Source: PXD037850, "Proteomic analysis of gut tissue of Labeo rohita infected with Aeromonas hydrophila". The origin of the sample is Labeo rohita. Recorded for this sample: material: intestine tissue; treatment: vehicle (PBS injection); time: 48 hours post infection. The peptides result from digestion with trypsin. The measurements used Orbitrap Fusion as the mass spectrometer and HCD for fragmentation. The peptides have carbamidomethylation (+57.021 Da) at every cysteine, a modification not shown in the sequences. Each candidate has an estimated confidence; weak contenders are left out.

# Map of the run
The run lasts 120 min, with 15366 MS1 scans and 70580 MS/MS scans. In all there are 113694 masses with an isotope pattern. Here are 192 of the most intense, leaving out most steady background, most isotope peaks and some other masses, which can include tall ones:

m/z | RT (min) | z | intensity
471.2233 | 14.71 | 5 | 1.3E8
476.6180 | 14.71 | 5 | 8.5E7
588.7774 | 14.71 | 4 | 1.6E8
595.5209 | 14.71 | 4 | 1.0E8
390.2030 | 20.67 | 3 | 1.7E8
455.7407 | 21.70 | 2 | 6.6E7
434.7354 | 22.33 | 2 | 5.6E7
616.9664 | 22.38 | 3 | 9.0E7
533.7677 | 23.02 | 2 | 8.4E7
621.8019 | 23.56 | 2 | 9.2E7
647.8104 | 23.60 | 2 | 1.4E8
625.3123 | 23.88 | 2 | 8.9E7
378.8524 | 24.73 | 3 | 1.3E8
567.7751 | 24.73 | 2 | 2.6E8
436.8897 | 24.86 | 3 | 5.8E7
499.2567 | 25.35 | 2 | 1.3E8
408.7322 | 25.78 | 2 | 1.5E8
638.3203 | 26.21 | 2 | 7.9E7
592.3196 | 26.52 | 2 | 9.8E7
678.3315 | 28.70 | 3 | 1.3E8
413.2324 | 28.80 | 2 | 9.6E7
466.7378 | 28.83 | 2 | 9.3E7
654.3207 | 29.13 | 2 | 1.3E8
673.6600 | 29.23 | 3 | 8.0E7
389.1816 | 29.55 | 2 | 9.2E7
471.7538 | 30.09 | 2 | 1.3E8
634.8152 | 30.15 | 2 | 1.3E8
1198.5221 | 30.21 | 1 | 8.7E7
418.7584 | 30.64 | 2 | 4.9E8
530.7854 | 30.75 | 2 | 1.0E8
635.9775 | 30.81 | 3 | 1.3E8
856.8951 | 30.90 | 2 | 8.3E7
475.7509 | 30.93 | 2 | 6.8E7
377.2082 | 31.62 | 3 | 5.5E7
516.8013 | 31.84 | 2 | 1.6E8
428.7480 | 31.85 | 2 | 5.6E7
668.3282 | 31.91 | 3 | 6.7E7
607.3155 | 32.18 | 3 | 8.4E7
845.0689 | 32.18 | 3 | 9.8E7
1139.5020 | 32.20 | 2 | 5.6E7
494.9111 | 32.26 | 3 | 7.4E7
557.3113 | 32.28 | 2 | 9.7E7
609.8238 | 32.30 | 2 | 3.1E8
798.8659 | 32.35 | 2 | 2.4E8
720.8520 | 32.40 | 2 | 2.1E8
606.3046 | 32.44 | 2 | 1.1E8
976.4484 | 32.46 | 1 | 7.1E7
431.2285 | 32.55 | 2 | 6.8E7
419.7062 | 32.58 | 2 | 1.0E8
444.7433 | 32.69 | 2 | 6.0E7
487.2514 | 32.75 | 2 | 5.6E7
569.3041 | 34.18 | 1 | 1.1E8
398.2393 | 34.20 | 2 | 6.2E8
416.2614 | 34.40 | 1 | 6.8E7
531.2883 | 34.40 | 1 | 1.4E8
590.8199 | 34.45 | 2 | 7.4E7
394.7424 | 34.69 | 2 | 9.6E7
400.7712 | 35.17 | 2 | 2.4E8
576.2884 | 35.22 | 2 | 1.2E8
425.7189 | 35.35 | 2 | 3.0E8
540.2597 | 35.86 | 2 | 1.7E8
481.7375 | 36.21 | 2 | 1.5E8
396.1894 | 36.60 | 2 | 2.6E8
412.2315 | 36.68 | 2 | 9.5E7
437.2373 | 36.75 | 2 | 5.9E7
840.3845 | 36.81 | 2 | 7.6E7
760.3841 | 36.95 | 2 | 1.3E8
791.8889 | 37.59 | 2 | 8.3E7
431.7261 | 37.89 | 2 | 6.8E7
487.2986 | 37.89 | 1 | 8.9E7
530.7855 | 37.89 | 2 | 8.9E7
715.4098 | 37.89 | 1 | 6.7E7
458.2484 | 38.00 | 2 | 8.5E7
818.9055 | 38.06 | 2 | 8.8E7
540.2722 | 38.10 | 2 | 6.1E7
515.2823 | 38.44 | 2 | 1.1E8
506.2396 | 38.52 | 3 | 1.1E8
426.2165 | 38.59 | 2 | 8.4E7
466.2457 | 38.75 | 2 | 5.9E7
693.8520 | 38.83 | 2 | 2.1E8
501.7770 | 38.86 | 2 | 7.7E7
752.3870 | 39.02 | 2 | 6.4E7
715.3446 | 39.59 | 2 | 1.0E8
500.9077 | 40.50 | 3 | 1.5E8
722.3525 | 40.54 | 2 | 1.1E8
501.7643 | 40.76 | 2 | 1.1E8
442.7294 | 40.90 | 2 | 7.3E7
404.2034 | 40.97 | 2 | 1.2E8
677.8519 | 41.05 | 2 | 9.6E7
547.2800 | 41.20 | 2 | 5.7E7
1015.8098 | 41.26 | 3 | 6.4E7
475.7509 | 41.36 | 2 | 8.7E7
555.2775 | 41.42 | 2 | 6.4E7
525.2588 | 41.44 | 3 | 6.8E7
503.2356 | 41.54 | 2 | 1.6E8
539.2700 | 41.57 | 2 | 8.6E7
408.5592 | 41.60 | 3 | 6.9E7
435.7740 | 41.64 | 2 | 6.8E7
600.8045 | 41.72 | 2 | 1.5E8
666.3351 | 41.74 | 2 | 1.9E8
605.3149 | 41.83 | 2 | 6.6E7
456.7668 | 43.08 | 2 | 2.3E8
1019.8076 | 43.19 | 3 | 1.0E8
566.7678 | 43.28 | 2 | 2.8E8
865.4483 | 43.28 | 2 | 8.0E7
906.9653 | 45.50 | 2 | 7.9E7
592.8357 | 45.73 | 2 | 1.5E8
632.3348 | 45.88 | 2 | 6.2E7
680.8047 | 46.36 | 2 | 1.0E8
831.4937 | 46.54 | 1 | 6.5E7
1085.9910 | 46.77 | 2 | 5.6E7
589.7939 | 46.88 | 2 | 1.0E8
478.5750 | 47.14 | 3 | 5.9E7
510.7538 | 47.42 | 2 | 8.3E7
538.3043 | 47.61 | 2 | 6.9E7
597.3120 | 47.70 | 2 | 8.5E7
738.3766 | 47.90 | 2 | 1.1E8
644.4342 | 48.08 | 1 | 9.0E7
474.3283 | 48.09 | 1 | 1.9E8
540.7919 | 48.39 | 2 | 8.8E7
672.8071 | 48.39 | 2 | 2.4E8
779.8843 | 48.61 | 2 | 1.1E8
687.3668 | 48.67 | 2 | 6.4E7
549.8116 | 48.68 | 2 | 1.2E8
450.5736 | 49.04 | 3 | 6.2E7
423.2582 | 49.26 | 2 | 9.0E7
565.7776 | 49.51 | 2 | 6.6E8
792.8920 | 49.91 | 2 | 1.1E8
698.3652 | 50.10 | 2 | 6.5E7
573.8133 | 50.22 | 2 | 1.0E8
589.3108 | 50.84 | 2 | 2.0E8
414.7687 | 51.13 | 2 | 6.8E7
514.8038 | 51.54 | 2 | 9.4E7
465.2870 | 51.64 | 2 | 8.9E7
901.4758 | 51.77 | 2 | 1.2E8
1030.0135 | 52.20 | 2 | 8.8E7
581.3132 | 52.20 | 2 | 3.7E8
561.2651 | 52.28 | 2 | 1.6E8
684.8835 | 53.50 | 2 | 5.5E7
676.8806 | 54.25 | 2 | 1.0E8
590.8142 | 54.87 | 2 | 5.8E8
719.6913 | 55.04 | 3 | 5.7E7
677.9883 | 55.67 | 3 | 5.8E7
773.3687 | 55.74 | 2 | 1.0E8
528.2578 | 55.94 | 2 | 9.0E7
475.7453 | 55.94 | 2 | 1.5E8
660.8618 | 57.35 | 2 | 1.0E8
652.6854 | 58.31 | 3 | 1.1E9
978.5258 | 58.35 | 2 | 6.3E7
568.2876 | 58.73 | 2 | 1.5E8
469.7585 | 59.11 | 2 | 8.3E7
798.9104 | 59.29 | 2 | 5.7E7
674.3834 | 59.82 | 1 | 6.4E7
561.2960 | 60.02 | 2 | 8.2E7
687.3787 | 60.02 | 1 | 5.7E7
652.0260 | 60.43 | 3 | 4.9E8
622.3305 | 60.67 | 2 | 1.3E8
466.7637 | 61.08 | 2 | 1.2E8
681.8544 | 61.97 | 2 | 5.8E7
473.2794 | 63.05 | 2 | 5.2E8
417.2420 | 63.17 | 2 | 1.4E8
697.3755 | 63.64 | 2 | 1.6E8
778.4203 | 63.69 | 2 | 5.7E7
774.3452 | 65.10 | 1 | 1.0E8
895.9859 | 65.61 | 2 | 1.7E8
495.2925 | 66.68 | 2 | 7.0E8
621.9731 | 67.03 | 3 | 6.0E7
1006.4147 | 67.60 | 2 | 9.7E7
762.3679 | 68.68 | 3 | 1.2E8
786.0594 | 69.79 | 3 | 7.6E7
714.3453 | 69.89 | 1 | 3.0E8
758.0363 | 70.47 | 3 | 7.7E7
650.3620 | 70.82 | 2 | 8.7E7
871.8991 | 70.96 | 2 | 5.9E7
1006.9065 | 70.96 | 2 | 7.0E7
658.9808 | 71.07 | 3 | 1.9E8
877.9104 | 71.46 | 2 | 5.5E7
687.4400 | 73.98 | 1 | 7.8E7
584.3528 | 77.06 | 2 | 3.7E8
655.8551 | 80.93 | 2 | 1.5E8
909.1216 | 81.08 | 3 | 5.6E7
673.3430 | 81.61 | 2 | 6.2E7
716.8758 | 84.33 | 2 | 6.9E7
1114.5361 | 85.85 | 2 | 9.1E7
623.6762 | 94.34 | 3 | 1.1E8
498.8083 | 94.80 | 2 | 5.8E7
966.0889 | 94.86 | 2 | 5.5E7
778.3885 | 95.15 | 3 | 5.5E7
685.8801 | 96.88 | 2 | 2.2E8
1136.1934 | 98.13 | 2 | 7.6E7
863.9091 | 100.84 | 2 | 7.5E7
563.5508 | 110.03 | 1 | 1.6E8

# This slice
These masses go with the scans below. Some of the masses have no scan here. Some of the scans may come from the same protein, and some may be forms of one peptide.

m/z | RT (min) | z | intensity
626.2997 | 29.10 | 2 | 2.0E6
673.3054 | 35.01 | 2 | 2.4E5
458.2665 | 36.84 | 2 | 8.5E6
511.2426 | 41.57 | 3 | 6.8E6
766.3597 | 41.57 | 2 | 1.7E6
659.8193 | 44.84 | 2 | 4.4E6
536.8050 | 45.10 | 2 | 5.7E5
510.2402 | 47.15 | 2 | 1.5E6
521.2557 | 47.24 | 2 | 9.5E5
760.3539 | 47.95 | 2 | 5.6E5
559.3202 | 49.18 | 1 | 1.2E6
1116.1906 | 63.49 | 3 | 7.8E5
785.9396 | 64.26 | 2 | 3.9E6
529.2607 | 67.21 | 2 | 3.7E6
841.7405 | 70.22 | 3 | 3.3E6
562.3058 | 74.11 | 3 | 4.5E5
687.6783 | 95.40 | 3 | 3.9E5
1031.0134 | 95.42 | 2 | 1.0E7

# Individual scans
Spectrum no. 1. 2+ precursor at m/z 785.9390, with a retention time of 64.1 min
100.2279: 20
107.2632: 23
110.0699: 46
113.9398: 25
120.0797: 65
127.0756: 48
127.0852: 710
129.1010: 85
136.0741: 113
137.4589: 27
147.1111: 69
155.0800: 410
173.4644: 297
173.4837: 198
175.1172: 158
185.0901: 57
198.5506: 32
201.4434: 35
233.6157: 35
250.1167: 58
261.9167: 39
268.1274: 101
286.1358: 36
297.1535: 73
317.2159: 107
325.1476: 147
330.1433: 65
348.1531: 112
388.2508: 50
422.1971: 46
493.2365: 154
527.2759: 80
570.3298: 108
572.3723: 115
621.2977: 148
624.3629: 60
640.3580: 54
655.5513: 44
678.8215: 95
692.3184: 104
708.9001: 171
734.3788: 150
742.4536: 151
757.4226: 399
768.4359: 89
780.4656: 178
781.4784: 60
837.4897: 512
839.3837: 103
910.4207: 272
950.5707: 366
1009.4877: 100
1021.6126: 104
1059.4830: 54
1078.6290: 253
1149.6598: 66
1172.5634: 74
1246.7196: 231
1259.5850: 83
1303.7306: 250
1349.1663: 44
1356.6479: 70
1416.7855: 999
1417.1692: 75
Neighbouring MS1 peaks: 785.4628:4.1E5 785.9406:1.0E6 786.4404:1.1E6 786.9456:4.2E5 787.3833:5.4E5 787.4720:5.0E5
Interpretation: GPP[+15.9949]GPAGAIGPIGPAGIR
Chance of being right: 0.90
Protein: Collagen alpha-1(XII) chain (ROHU_016329, A0A498NK49)
Fragment assignments: 1416.79 y16, 127.09 a2, 837.49 y9, 155.08 b2, 757.42 y17++, 950.57 y10, 1078.63 y12, 1303.73 y15, 1246.72 y14, 780.47 y8, 708.90 y16++, 175.12 y1, 493.24 b6, 734.38 b9, 621.30 b8, 325.15 b4, 570.33 y6, 1021.61 y11, 268.13 b3, 297.15 a4, 1149.66 y13, 250.12 b3-H2O, 422.20 b5

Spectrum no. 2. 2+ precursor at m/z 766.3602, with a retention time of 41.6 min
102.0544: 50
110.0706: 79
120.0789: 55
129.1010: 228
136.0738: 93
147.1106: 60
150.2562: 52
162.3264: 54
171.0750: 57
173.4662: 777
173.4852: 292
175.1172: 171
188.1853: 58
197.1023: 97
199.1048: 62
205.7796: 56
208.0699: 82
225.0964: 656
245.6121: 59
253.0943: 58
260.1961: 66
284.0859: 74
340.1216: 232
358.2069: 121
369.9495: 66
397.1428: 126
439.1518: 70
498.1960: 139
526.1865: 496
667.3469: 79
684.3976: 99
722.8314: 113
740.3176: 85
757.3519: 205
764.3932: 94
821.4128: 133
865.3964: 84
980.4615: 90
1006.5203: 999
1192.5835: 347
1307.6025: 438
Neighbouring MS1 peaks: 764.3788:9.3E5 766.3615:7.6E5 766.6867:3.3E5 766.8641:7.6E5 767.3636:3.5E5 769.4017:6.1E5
Interpretation: SHN[+0.9840]GEPTYNVSIGR
Chance of being right: 0.90
Protein: Profilin (ROHU_019712, A0A498N678)
Fragment assignments: 1006.52 y9, 225.10 b2, 526.19 b5, 1307.60 y12, 1192.58 y11, 340.12 b3, 757.35 parent-H2O++, 175.12 y1, 397.14 b4, 722.83 y13++, 197.10 a2, 136.07 imm. Y, 110.07 imm. H, 439.15 int. HN[+0.9840]GE, 199.10 int. PT, 102.05 imm. E

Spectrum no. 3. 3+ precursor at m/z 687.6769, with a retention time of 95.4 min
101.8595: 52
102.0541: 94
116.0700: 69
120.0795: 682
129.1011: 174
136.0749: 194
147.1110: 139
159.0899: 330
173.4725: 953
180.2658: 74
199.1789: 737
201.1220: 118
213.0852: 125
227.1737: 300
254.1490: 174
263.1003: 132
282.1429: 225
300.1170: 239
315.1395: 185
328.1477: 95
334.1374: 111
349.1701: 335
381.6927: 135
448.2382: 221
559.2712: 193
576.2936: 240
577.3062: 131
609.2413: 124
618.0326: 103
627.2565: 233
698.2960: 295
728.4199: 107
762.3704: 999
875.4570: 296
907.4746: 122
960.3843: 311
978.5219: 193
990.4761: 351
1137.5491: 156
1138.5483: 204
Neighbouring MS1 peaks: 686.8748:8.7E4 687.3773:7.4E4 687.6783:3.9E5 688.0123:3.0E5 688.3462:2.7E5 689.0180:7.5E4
Interpretation: LLPDSPTEAFDIWQVSDK
Chance of being right: 0.99
Protein: Collagen alpha-1(XII) chain (ROHU_016329, A0A498NK49)
Fragment assignments: 762.37 y6, 199.18 a2, 120.08 imm. F, 990.48 y8, 349.17 y3, 159.09 imm. W, 227.17 b2, 875.46 y7, 576.29 y5, 300.12 int. PDS, 627.26 int. PDSPTE, 448.24 y4, 1138.55 y9 isotope, 559.27 y5-NH3, 129.10 y1-H2O, 1137.55 y9, 147.11 y1, 381.69 y6++, 263.10 int. FD, 213.09 int. PD, 334.14 int. AFD, 328.15 int. PTE, 102.05 imm. E

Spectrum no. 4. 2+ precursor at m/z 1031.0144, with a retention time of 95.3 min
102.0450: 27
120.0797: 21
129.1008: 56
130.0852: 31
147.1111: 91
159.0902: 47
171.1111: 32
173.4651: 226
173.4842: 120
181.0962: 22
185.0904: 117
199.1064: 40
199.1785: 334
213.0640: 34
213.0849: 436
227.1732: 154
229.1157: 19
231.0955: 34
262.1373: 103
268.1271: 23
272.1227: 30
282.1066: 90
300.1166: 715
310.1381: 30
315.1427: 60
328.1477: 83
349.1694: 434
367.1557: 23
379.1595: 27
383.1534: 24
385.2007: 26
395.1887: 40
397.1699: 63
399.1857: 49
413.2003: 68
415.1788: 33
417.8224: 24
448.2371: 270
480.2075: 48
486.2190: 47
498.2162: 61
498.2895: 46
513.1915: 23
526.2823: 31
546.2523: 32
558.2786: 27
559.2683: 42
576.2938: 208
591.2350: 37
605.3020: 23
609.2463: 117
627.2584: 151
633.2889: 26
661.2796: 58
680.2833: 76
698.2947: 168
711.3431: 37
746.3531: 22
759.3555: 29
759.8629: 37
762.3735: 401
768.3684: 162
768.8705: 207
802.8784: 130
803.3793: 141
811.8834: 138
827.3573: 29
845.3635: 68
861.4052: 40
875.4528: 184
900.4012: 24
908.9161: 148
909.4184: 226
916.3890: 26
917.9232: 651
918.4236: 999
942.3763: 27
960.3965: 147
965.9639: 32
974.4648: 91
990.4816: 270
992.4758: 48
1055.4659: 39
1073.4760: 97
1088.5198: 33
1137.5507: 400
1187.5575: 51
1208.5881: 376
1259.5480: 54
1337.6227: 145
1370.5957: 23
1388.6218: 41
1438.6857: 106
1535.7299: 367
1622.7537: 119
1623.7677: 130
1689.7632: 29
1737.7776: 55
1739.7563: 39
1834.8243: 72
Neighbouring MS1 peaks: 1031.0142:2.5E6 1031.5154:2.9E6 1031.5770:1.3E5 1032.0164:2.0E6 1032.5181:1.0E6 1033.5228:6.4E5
The same neutral mass as scan 3, in a different charge state and at about the same time. Recurring here: scan 3's y1, y3, y4, y5, y6, y7, y8 and y9.
Interpretation: LLPDSPTEAFDIWQVSDK
Chance of being right: 0.99
Protein: Collagen alpha-1(XII) chain (ROHU_016329, A0A498NK49)
Fragment assignments: 918.42 y16++ isotope, 300.12 int. PDS, 917.92 y16++, 213.08 int. PD, 349.17 y3, 762.37 y6, 1137.55 y9, 1208.59 y10, 1535.73 y13, 199.18 a2, 990.48 y8, 448.24 y4, 909.42 y16-NH3++, 576.29 y5, 768.87 y13++ isotope, 875.45 y7, 768.37 y13++, 227.17 b2, 627.26 int. PDSPTE, 908.92 y16-H2O++, 1337.62 y11, 803.38 y14-NH3++, 811.88 y14++, 1623.77 y14 isotope, 802.88 y14-H2O++, 1622.75 y14, 185.09 int. SP, 1438.69 y12, 262.14 y2, 974.46 y17++, 147.11 y1, 282.11 int. PDS-H2O, 328.15 int. PTE, 1834.82 y16, 413.20 int. LPDS, 397.17 int. PDSP, 498.22 int. PDSPT, 315.14 int. WQ, 661.28 int. PTEAFD, 129.10 y1-H2O, 1737.78 y15, 399.19 int. PTEA, 159.09 imm. W, 498.29 a5, 559.27 y5-NH3, 199.11 int. PT, 759.86 y13-NH3++, 231.10 int. TE, 415.18 int. SPTE, 546.25 int. PTEAF, 171.11 int. PT-CO, 130.09 y1-NH3, 526.28 b5, 310.14 int. PTE-H2O, 759.36 y13-H2O++, 558.28 y5-H2O, 181.10 int. PT-H2O, 120.08 imm. F, 229.12 int. DI

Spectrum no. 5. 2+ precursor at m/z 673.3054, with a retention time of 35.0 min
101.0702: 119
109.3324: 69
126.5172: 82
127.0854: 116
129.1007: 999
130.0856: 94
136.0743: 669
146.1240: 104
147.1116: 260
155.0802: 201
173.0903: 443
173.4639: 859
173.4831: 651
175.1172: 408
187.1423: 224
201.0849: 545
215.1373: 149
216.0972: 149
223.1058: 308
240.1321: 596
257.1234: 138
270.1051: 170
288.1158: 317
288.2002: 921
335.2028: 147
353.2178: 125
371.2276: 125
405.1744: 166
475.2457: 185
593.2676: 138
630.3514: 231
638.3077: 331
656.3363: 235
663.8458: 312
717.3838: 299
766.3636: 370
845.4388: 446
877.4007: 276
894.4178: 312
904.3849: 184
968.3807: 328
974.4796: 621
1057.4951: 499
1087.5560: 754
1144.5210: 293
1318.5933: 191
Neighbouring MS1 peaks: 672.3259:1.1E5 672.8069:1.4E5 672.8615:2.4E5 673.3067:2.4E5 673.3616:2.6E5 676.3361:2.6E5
Interpretation: unknown

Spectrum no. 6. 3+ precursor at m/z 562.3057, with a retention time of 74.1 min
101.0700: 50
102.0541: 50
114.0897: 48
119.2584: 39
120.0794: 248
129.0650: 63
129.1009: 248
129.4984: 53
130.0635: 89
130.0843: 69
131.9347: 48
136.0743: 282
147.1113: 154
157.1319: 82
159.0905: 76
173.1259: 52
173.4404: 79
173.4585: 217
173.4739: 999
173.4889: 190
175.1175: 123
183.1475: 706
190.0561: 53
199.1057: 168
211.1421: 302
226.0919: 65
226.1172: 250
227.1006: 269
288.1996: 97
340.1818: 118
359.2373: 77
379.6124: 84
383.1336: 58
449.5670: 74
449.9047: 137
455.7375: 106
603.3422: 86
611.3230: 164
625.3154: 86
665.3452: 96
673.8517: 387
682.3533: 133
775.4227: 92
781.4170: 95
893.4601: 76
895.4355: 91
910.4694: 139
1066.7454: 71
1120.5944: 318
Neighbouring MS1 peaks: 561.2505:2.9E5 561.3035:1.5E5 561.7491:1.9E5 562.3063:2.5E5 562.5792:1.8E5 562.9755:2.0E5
Interpretation: GAPLPEPLEVAHDLAR
Chance of being right: 0.99
Protein: Lethal(2) giant larvae-like protein (ROHU_022433, A0A498MR02)
Fragment assignments: 673.85 y12++, 1120.59 y10, 226.12 b3, 611.32 y5, 910.47 y8, 682.35 y6, 175.12 y1, 340.18 int. LPE, 455.74 y8++, 665.35 y12-NH3++, 781.42 y7, 775.42 b8, 359.24 y3, 129.07 b2, 101.07 a2, 102.05 imm. E

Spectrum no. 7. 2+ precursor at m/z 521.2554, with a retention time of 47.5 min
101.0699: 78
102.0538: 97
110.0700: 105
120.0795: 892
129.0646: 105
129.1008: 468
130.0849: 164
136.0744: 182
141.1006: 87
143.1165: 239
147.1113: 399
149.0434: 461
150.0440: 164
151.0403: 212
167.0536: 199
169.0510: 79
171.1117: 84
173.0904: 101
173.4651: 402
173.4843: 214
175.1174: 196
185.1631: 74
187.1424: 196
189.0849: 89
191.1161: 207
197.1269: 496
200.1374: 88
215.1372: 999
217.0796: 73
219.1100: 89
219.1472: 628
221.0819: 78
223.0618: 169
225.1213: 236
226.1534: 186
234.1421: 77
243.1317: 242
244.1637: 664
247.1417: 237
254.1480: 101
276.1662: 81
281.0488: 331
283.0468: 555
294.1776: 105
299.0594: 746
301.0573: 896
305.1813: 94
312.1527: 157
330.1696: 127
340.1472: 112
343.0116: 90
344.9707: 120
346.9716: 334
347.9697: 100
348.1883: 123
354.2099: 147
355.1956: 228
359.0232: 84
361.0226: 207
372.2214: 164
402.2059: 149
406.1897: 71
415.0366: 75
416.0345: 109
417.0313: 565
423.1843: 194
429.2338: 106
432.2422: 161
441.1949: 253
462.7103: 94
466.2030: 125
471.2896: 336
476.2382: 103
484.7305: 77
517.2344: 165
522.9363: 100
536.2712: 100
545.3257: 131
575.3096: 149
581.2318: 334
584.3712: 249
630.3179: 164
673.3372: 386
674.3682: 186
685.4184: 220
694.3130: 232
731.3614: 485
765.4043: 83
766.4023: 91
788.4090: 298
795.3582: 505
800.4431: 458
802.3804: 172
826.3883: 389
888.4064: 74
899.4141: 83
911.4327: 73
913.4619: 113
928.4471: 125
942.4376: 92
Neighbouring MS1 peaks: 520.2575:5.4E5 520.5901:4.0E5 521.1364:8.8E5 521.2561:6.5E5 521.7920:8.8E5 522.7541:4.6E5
Interpretation: VFTLDSGM[+15.9949]R
Chance of being right: 0.99
Protein: Collagen alpha-1(XII) chain (ROHU_016329, A0A498NK49)
Fragment assignments: 120.08 imm. F, 219.15 a2, 795.36 y7, 731.36 y7-CH4SO, 581.23 y5, 247.14 b2, 694.31 y6, 175.12 y1, 517.23 y5-CH4SO, 630.32 y6-CH4SO, 402.21 y4-CH4SO, 466.20 y4, 348.19 b3, 462.71 y8-H2O++
Likely interfering peptide: EIDTLVQPK, charge 2, m/z 521.79; its peaks: 147.11 y1, 243.13 b2, 244.16 y2, 372.22 y3, 471.29 y4, 584.37 y5, 685.42 y6, 800.44 y7

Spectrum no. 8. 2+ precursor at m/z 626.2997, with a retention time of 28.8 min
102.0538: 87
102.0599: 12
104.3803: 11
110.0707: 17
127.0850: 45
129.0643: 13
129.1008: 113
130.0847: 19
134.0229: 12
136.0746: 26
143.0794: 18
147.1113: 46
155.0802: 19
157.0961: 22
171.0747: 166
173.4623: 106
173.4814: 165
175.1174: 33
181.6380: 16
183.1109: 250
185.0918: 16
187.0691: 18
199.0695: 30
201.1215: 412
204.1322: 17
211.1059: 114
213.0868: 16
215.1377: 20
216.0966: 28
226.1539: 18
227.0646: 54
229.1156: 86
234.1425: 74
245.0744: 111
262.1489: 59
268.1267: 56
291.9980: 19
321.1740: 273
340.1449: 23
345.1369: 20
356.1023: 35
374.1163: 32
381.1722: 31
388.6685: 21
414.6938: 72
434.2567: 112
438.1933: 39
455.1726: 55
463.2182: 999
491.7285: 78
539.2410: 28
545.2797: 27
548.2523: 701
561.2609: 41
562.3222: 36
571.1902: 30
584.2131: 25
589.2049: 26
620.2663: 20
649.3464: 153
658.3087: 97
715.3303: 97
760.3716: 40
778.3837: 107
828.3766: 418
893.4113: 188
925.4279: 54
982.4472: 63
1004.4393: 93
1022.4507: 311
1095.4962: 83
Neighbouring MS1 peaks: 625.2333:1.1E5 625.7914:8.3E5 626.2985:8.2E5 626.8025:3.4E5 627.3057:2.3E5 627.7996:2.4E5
Interpretation: GVP[+15.9949]GPP[+15.9949]GPP[+15.9949]GESR
Chance of being right: 0.75
Alternatives: none of these (0.25)
Protein: Collagen alpha-1(XII) chain (ROHU_016329, A0A498NK49), if the peptide is right
Fragment assignments: 463.22 y9++, 548.25 y11++, 828.38 y8, 183.11 int. PP[+15.9949]-CO, 171.07 int. P[+15.9949]G, 211.11 int. PP[+15.9949], 129.10 a2, 658.31 y6, 715.33 y7, 102.05 imm. E, 1095.50 y11, 491.73 y10++, 414.69 y8++, 982.45 y10, 262.15 y2, 268.13 int. P[+15.9949]GP, 925.43 y9, 127.09 int. GP-CO, 561.26 y5, 438.19 int. P[+15.9949]GPP[+15.9949]G, 175.12 y1, 381.17 int. P[+15.9949]GPP[+15.9949], 539.24 y11-H2O++, 157.10 b2, 155.08 int. GP, 143.08 int. P[+15.9949]G-CO, 187.07 int. GE

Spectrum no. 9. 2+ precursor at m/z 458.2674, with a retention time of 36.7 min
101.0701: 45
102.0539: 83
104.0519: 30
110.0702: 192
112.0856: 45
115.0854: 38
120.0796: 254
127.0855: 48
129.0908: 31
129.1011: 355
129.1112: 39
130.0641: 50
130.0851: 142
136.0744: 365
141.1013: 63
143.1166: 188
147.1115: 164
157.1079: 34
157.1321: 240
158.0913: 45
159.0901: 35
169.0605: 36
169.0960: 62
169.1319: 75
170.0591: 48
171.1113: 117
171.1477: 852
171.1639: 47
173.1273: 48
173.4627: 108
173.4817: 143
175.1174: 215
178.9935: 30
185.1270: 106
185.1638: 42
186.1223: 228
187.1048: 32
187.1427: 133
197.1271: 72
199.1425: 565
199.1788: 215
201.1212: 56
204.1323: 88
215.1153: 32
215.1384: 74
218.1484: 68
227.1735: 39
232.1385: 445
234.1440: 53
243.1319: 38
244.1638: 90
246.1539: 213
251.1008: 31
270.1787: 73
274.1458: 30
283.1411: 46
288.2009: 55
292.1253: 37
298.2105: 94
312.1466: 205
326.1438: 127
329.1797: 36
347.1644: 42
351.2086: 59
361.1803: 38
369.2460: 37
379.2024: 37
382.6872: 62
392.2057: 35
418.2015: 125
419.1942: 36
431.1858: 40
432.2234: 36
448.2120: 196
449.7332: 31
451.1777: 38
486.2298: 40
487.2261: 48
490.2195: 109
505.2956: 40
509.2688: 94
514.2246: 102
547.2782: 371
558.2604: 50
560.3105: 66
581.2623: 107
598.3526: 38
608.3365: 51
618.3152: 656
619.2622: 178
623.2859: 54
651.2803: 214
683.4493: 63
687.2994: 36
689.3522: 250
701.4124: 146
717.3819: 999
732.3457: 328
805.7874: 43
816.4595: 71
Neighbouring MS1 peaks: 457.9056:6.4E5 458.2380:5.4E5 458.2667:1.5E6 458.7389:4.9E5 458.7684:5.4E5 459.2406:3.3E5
Interpretation: VVVAVTDGR
Chance of being right: 0.99
Protein: Collagen alpha-1(XII) chain (ROHU_016329, A0A498NK49)
Fragment assignments: 717.38 y7, 171.15 a2, 618.32 y6, 199.14 b2, 232.14 y2, 547.28 y5, 175.12 y1, 448.21 y4, 298.21 b3, 270.18 int. VVA, 158.09 y1-NH3, 112.09 imm. R-NH3, 347.16 y3, 431.19 y4-NH3, 129.11 imm. R, 369.25 b4, 157.11 y1-H2O, 215.12 y2-NH3, 274.15 y5++

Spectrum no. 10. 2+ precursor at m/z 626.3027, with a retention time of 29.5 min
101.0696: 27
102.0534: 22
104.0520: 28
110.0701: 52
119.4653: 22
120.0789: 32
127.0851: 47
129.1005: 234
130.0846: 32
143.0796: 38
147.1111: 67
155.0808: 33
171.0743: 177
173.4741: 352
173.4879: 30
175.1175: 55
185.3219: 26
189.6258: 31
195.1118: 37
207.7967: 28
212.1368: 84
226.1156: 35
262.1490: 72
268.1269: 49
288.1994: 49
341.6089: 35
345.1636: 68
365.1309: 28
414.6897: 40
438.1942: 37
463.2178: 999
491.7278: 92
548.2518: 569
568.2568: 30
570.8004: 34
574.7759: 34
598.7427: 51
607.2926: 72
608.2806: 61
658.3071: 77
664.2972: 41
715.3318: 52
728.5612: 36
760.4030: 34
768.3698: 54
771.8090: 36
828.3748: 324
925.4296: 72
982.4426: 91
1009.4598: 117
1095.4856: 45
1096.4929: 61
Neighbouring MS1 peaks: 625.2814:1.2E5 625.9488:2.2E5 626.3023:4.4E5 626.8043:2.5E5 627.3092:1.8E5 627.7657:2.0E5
Interpretation: GVP[+15.9949]GPP[+15.9949]GPP[+15.9949]GESR
Chance of being right: 0.70
Alternatives: none of these (0.30)
Protein: Collagen alpha-1(XII) chain (ROHU_016329, A0A498NK49), if the peptide is right
Fragment assignments: 463.22 y9++, 548.25 y11++, 828.37 y8, 129.10 a2, 171.07 int. P[+15.9949]G, 491.73 y10++, 982.44 y10, 658.31 y6, 925.43 y9, 262.15 y2, 1096.49 y11 isotope, 175.12 y1, 715.33 y7, 268.13 int. P[+15.9949]GP, 127.09 int. GP-CO, 1095.49 y11, 414.69 y8++, 143.08 int. P[+15.9949]G-CO, 438.19 int. P[+15.9949]GPP[+15.9949]G, 155.08 int. GP, 102.05 imm. E

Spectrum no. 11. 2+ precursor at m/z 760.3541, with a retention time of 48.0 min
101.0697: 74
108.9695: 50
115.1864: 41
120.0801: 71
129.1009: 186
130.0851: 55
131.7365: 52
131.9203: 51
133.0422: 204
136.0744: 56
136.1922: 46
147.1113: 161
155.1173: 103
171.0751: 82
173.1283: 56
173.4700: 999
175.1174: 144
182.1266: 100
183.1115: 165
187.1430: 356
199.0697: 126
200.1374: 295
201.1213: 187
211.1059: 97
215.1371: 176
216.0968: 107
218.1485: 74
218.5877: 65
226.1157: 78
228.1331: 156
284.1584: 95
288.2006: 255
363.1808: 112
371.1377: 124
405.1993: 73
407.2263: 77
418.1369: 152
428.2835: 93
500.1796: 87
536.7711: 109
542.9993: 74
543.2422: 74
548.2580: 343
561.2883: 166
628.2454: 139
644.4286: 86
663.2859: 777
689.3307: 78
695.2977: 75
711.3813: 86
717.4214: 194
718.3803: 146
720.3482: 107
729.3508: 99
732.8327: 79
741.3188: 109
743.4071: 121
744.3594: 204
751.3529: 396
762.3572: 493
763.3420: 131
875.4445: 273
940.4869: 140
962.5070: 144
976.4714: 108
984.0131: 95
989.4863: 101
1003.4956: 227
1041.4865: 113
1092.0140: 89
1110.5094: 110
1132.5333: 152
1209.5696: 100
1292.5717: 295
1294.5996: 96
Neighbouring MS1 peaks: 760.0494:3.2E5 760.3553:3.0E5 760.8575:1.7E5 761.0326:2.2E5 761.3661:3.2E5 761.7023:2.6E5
Interpretation: QVCEQLVN[+0.9840]GQMGR
Chance of being right: 0.99
Protein: Collagen alpha-1(XII) chain (ROHU_016329, A0A498NK49)
Fragment assignments: 663.29 y6, 762.36 y7, 751.35 parent-H2O++, 548.26 y5, 200.14 a2, 1292.57 y11, 875.44 y8, 1003.50 y9, 133.04 imm. C(cam), 228.13 b2, 418.14 int. CEQ, 1132.53 y10, 175.12 y1, 628.25 b5-NH3, 371.14 b3-NH3, 363.18 y3, 741.32 b6-NH3, 211.11 b2-NH3, 500.18 b4-NH3, 101.07 a1

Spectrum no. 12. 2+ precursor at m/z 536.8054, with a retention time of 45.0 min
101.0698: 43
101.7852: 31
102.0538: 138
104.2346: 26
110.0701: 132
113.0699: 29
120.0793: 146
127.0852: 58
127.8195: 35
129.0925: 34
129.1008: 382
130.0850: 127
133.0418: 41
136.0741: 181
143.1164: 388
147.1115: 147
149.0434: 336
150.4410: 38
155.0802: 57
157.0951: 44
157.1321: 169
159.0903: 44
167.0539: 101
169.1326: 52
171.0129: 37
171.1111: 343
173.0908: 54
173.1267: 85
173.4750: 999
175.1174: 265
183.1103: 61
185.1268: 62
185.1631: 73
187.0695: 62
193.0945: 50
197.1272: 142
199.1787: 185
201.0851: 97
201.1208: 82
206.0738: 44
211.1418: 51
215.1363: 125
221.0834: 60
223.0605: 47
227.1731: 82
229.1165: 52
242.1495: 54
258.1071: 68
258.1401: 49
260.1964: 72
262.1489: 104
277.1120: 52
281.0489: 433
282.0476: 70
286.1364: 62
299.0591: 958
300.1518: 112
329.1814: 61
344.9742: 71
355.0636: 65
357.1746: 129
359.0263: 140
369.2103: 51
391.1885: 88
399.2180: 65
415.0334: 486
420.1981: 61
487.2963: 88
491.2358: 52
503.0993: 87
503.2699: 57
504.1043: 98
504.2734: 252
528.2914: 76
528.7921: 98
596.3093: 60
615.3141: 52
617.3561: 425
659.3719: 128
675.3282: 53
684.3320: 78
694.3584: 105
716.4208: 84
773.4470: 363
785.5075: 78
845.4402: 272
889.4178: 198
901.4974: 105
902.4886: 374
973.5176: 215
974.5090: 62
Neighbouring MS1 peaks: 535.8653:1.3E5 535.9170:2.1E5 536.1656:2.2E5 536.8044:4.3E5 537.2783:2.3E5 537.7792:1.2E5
Interpretation: VAEGVIIESR
Chance of being right: 0.99
Protein: Prostaglandin G H synthase 1-like protein (ROHU_023354, A0A498N183)
Fragment assignments: 617.36 y5, 143.12 a2, 902.49 y8, 773.45 y7, 171.11 b2, 175.12 y1, 504.27 y4, 973.52 y9, 102.05 imm. E, 357.17 b4, 300.15 b3, 262.15 y2, 528.79 parent-NH3++ isotope, 391.19 y3, 716.42 y6, 528.29 parent-NH3++, 258.11 int. AEG, 399.22 int. EGVI, 286.14 int. EGV, 329.18 a4

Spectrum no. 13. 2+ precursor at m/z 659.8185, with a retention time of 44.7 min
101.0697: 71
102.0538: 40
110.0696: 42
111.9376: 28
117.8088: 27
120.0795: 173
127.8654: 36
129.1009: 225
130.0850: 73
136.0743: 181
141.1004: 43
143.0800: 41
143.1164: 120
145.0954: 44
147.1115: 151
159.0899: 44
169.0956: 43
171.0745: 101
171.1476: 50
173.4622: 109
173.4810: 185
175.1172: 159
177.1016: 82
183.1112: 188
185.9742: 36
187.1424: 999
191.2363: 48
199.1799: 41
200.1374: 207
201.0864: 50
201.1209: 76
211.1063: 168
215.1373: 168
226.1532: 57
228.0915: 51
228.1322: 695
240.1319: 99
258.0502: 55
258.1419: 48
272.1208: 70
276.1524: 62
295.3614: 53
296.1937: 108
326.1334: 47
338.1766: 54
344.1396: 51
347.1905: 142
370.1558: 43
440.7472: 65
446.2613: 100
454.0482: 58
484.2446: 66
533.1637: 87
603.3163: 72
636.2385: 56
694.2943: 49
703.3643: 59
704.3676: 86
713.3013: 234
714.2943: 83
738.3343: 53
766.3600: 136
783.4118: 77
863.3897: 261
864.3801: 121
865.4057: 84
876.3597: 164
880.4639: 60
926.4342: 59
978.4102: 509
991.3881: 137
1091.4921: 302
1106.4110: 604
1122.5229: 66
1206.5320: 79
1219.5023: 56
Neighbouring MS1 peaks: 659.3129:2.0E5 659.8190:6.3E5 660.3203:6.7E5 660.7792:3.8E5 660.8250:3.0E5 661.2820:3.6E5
Interpretation: LNIDCQEVAEK
Chance of being right: 0.99
Protein: Collagen alpha-1(XII) chain (ROHU_016329, A0A498NK49)
Fragment assignments: 228.13 b2, 978.41 y8, 1091.49 y9, 863.39 y7, 129.10 y1-H2O, 200.14 a2, 211.11 b2-NH3, 147.11 y1, 347.19 y3, 446.26 y4, 533.16 int. DCQE, 130.09 y1-NH3, 101.07 imm. Q, 276.15 y2, 703.36 y6, 258.14 y2-H2O, 102.05 imm. E

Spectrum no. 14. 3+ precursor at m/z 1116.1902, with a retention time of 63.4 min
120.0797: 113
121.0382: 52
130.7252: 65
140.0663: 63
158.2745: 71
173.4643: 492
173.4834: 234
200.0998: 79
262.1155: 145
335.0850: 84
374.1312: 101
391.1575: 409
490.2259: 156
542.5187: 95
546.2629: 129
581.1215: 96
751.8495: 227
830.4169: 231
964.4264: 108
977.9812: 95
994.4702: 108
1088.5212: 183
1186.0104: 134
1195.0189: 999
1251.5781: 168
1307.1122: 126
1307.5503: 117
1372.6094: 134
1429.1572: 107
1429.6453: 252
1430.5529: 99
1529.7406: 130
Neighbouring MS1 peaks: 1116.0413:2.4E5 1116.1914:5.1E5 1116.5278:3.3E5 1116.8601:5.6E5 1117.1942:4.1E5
Interpretation: FNEVLNQIPSNYHSNSP[+15.9949]GPSGPP[+15.9949]GPPGPM[+15.9949]GPR
Chance of being right: 0.35
Alternatives: none of these (0.65)
Protein: Collagen alpha-1(XII) chain (ROHU_016329, A0A498NK49), if the peptide is right
Fragment assignments: 1195.02 y24++, 391.16 b3, 751.85 y16++, 1251.58 y25++, 490.23 b4, 262.12 b2, 1186.01 y24-H2O++, 1372.61 y27++, 546.26 y11++, 120.08 imm. F, 994.47 y10, 964.43 y20++, 1429.16 y28++, 374.13 b3-NH3

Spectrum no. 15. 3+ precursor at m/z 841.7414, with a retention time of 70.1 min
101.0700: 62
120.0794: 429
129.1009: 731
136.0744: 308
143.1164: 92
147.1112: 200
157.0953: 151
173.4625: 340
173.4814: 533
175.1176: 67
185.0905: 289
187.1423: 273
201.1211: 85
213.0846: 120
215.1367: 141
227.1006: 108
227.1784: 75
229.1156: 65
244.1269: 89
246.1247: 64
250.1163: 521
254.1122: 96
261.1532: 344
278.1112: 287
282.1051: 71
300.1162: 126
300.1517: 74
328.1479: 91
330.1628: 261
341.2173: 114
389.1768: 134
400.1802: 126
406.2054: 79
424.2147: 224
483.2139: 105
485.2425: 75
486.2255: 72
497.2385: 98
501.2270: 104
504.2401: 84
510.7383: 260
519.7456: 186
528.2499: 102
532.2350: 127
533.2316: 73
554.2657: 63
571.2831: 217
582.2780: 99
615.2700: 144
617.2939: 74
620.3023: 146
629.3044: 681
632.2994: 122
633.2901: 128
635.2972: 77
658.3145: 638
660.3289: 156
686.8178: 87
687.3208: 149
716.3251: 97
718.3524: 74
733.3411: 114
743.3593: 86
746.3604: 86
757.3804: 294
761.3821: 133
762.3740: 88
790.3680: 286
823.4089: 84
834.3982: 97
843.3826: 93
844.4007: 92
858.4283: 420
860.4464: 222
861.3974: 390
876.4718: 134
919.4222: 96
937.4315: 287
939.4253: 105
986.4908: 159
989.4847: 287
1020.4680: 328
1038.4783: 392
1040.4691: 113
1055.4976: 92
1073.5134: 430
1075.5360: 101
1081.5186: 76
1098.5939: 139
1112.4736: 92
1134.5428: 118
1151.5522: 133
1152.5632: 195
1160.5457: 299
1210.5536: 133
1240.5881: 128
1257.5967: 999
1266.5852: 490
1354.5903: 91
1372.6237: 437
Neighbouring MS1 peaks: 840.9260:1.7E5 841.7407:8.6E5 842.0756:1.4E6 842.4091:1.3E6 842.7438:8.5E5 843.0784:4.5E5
Interpretation: NYKPETGFTIDPSSQTVSFYNK
Chance of being right: 0.99
Protein: Collagen alpha-1(XII) chain (ROHU_016329, A0A498NK49)
Fragment assignments: 1257.60 y11, 129.10 y1-H2O, 629.30 y11++, 658.31 y5, 250.12 a2, 1266.59 b11, 1372.62 y12, 1073.51 y9, 120.08 imm. F, 858.43 y7, 1038.48 b9, 261.15 y2, 1020.47 b9-H2O, 136.07 imm. Y, 1160.55 y10, 757.38 y6, 185.09 int. PS, 937.43 b8, 278.11 b2, 790.37 b7, 187.14 int. TI-CO, 330.16 int. TID, 510.74 b9-H2O++, 424.21 y3, 571.28 y4, 147.11 y1, 519.75 b9++, 986.49 y8, 157.10 int. PS-CO, 620.30 y11-H2O++, 615.27 b5-NH3, 215.14 int. TI, 389.18 b3-NH3, 1151.55 b10, 1240.59 y11-NH3, 532.24 int. PETGF, 400.18 int. PSSQ, 300.12 int. DPS, 632.30 b5, 213.08 int. DP, 1134.54 b10-NH3, 733.34 b6, 227.10 int. PE, 501.23 int. PSSQT, 528.25 y9-H2O++, 497.24 int. VSFY, 716.33 b6-NH3, 919.42 b8-H2O, 1055.50 y9-H2O, 328.15 int. PET, 244.13 y2-NH3, 762.37 a7, 686.82 y12++, 743.36 y13++, 201.12 int. TV, 406.21 b3, 485.24 b4-H2O, 486.23 b4-NH3, 282.11 int. DPS-H2O, 229.12 int. ID, 101.07 imm. Q

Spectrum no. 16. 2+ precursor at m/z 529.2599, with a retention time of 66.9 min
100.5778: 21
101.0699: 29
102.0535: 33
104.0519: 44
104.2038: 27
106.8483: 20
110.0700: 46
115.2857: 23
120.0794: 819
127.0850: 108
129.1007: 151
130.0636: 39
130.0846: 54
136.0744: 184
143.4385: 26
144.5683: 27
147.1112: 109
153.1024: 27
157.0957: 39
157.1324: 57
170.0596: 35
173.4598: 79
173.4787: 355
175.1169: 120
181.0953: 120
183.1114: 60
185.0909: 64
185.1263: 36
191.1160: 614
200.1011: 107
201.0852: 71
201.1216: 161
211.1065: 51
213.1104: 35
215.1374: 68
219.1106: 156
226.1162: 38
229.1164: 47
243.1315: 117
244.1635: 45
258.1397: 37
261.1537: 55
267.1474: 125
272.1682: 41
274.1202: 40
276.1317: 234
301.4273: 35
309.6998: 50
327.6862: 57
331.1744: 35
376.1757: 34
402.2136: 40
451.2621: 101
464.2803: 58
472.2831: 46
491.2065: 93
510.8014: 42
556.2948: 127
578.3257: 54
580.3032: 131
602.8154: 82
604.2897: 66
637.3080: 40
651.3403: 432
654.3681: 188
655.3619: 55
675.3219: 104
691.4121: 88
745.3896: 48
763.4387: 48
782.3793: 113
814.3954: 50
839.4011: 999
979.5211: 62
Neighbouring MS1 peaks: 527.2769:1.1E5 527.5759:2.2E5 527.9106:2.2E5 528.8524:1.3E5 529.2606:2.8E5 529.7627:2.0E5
Interpretation: AFGMAEYLR
Chance of being right: 0.99
Protein: Profilin (ROHU_019712, A0A498N678)
Fragment assignments: 839.40 y7, 120.08 imm. F, 191.12 a2, 651.34 y5, 276.13 b3, 136.07 imm. Y, 219.11 b2, 580.30 y4, 175.12 y1, 782.38 y6, 451.26 y3, 201.09 int. AE, 104.05 imm. M, 102.05 imm. E

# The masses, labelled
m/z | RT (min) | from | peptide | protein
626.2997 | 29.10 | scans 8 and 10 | GVP[+15.9949]GPP[+15.9949]GPP[+15.9949]GESR (uncertain) | Collagen alpha-1(XII) chain (A0A498NK49), if the peptide is right
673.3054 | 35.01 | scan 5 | unknown | -
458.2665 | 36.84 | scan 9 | VVVAVTDGR | Collagen alpha-1(XII) chain (A0A498NK49)
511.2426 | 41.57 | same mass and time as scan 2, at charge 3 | SHN[+0.9840]GEPTYNVSIGR | Profilin (A0A498N678)
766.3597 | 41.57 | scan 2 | SHN[+0.9840]GEPTYNVSIGR | Profilin (A0A498N678)
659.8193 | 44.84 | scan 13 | LNIDCQEVAEK | Collagen alpha-1(XII) chain (A0A498NK49)
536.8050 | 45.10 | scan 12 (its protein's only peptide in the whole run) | VAEGVIIESR | Prostaglandin G H synthase 1-like protein (A0A498N183) (rests on one peptide)
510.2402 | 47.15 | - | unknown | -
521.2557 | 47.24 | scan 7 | VFTLDSGM[+15.9949]R | Collagen alpha-1(XII) chain (A0A498NK49)
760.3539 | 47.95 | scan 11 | QVCEQLVN[+0.9840]GQMGR | Collagen alpha-1(XII) chain (A0A498NK49)
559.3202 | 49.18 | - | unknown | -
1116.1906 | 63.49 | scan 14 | FNEVLNQIPSNYHSNSP[+15.9949]GPSGPP[+15.9949]GPPGPM[+15.9949]GPR (only a guess) | Collagen alpha-1(XII) chain (A0A498NK49), if the peptide is right
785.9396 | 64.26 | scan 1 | GPP[+15.9949]GPAGAIGPIGPAGIR | Collagen alpha-1(XII) chain (A0A498NK49)
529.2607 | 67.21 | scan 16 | AFGMAEYLR | Profilin (A0A498N678)
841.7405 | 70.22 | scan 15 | NYKPETGFTIDPSSQTVSFYNK | Collagen alpha-1(XII) chain (A0A498NK49)
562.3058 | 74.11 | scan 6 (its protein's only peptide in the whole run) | GAPLPEPLEVAHDLAR | Lethal(2) giant larvae-like protein (A0A498MR02) (rests on one peptide)
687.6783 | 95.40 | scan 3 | LLPDSPTEAFDIWQVSDK | Collagen alpha-1(XII) chain (A0A498NK49)
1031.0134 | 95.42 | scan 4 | LLPDSPTEAFDIWQVSDK | Collagen alpha-1(XII) chain (A0A498NK49)

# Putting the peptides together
- Scans 1, 3, 4, 7, 9, 11, 13 and 15: 7 peptides of Collagen alpha-1(XII) chain (ROHU_016329, A0A498NK49). These scans cover residues 3970-3978, 3984-3992, 4141-4180, 4218-4228, 4383-4400 and 4469-4481 of its 4626 residues. Scans 8, 10 and 14 may belong here too.
- Scans 2 and 16: 2 peptides of Profilin (ROHU_019712, A0A498N678). These scans cover residues 91-104 and 127-135 of its 139 residues.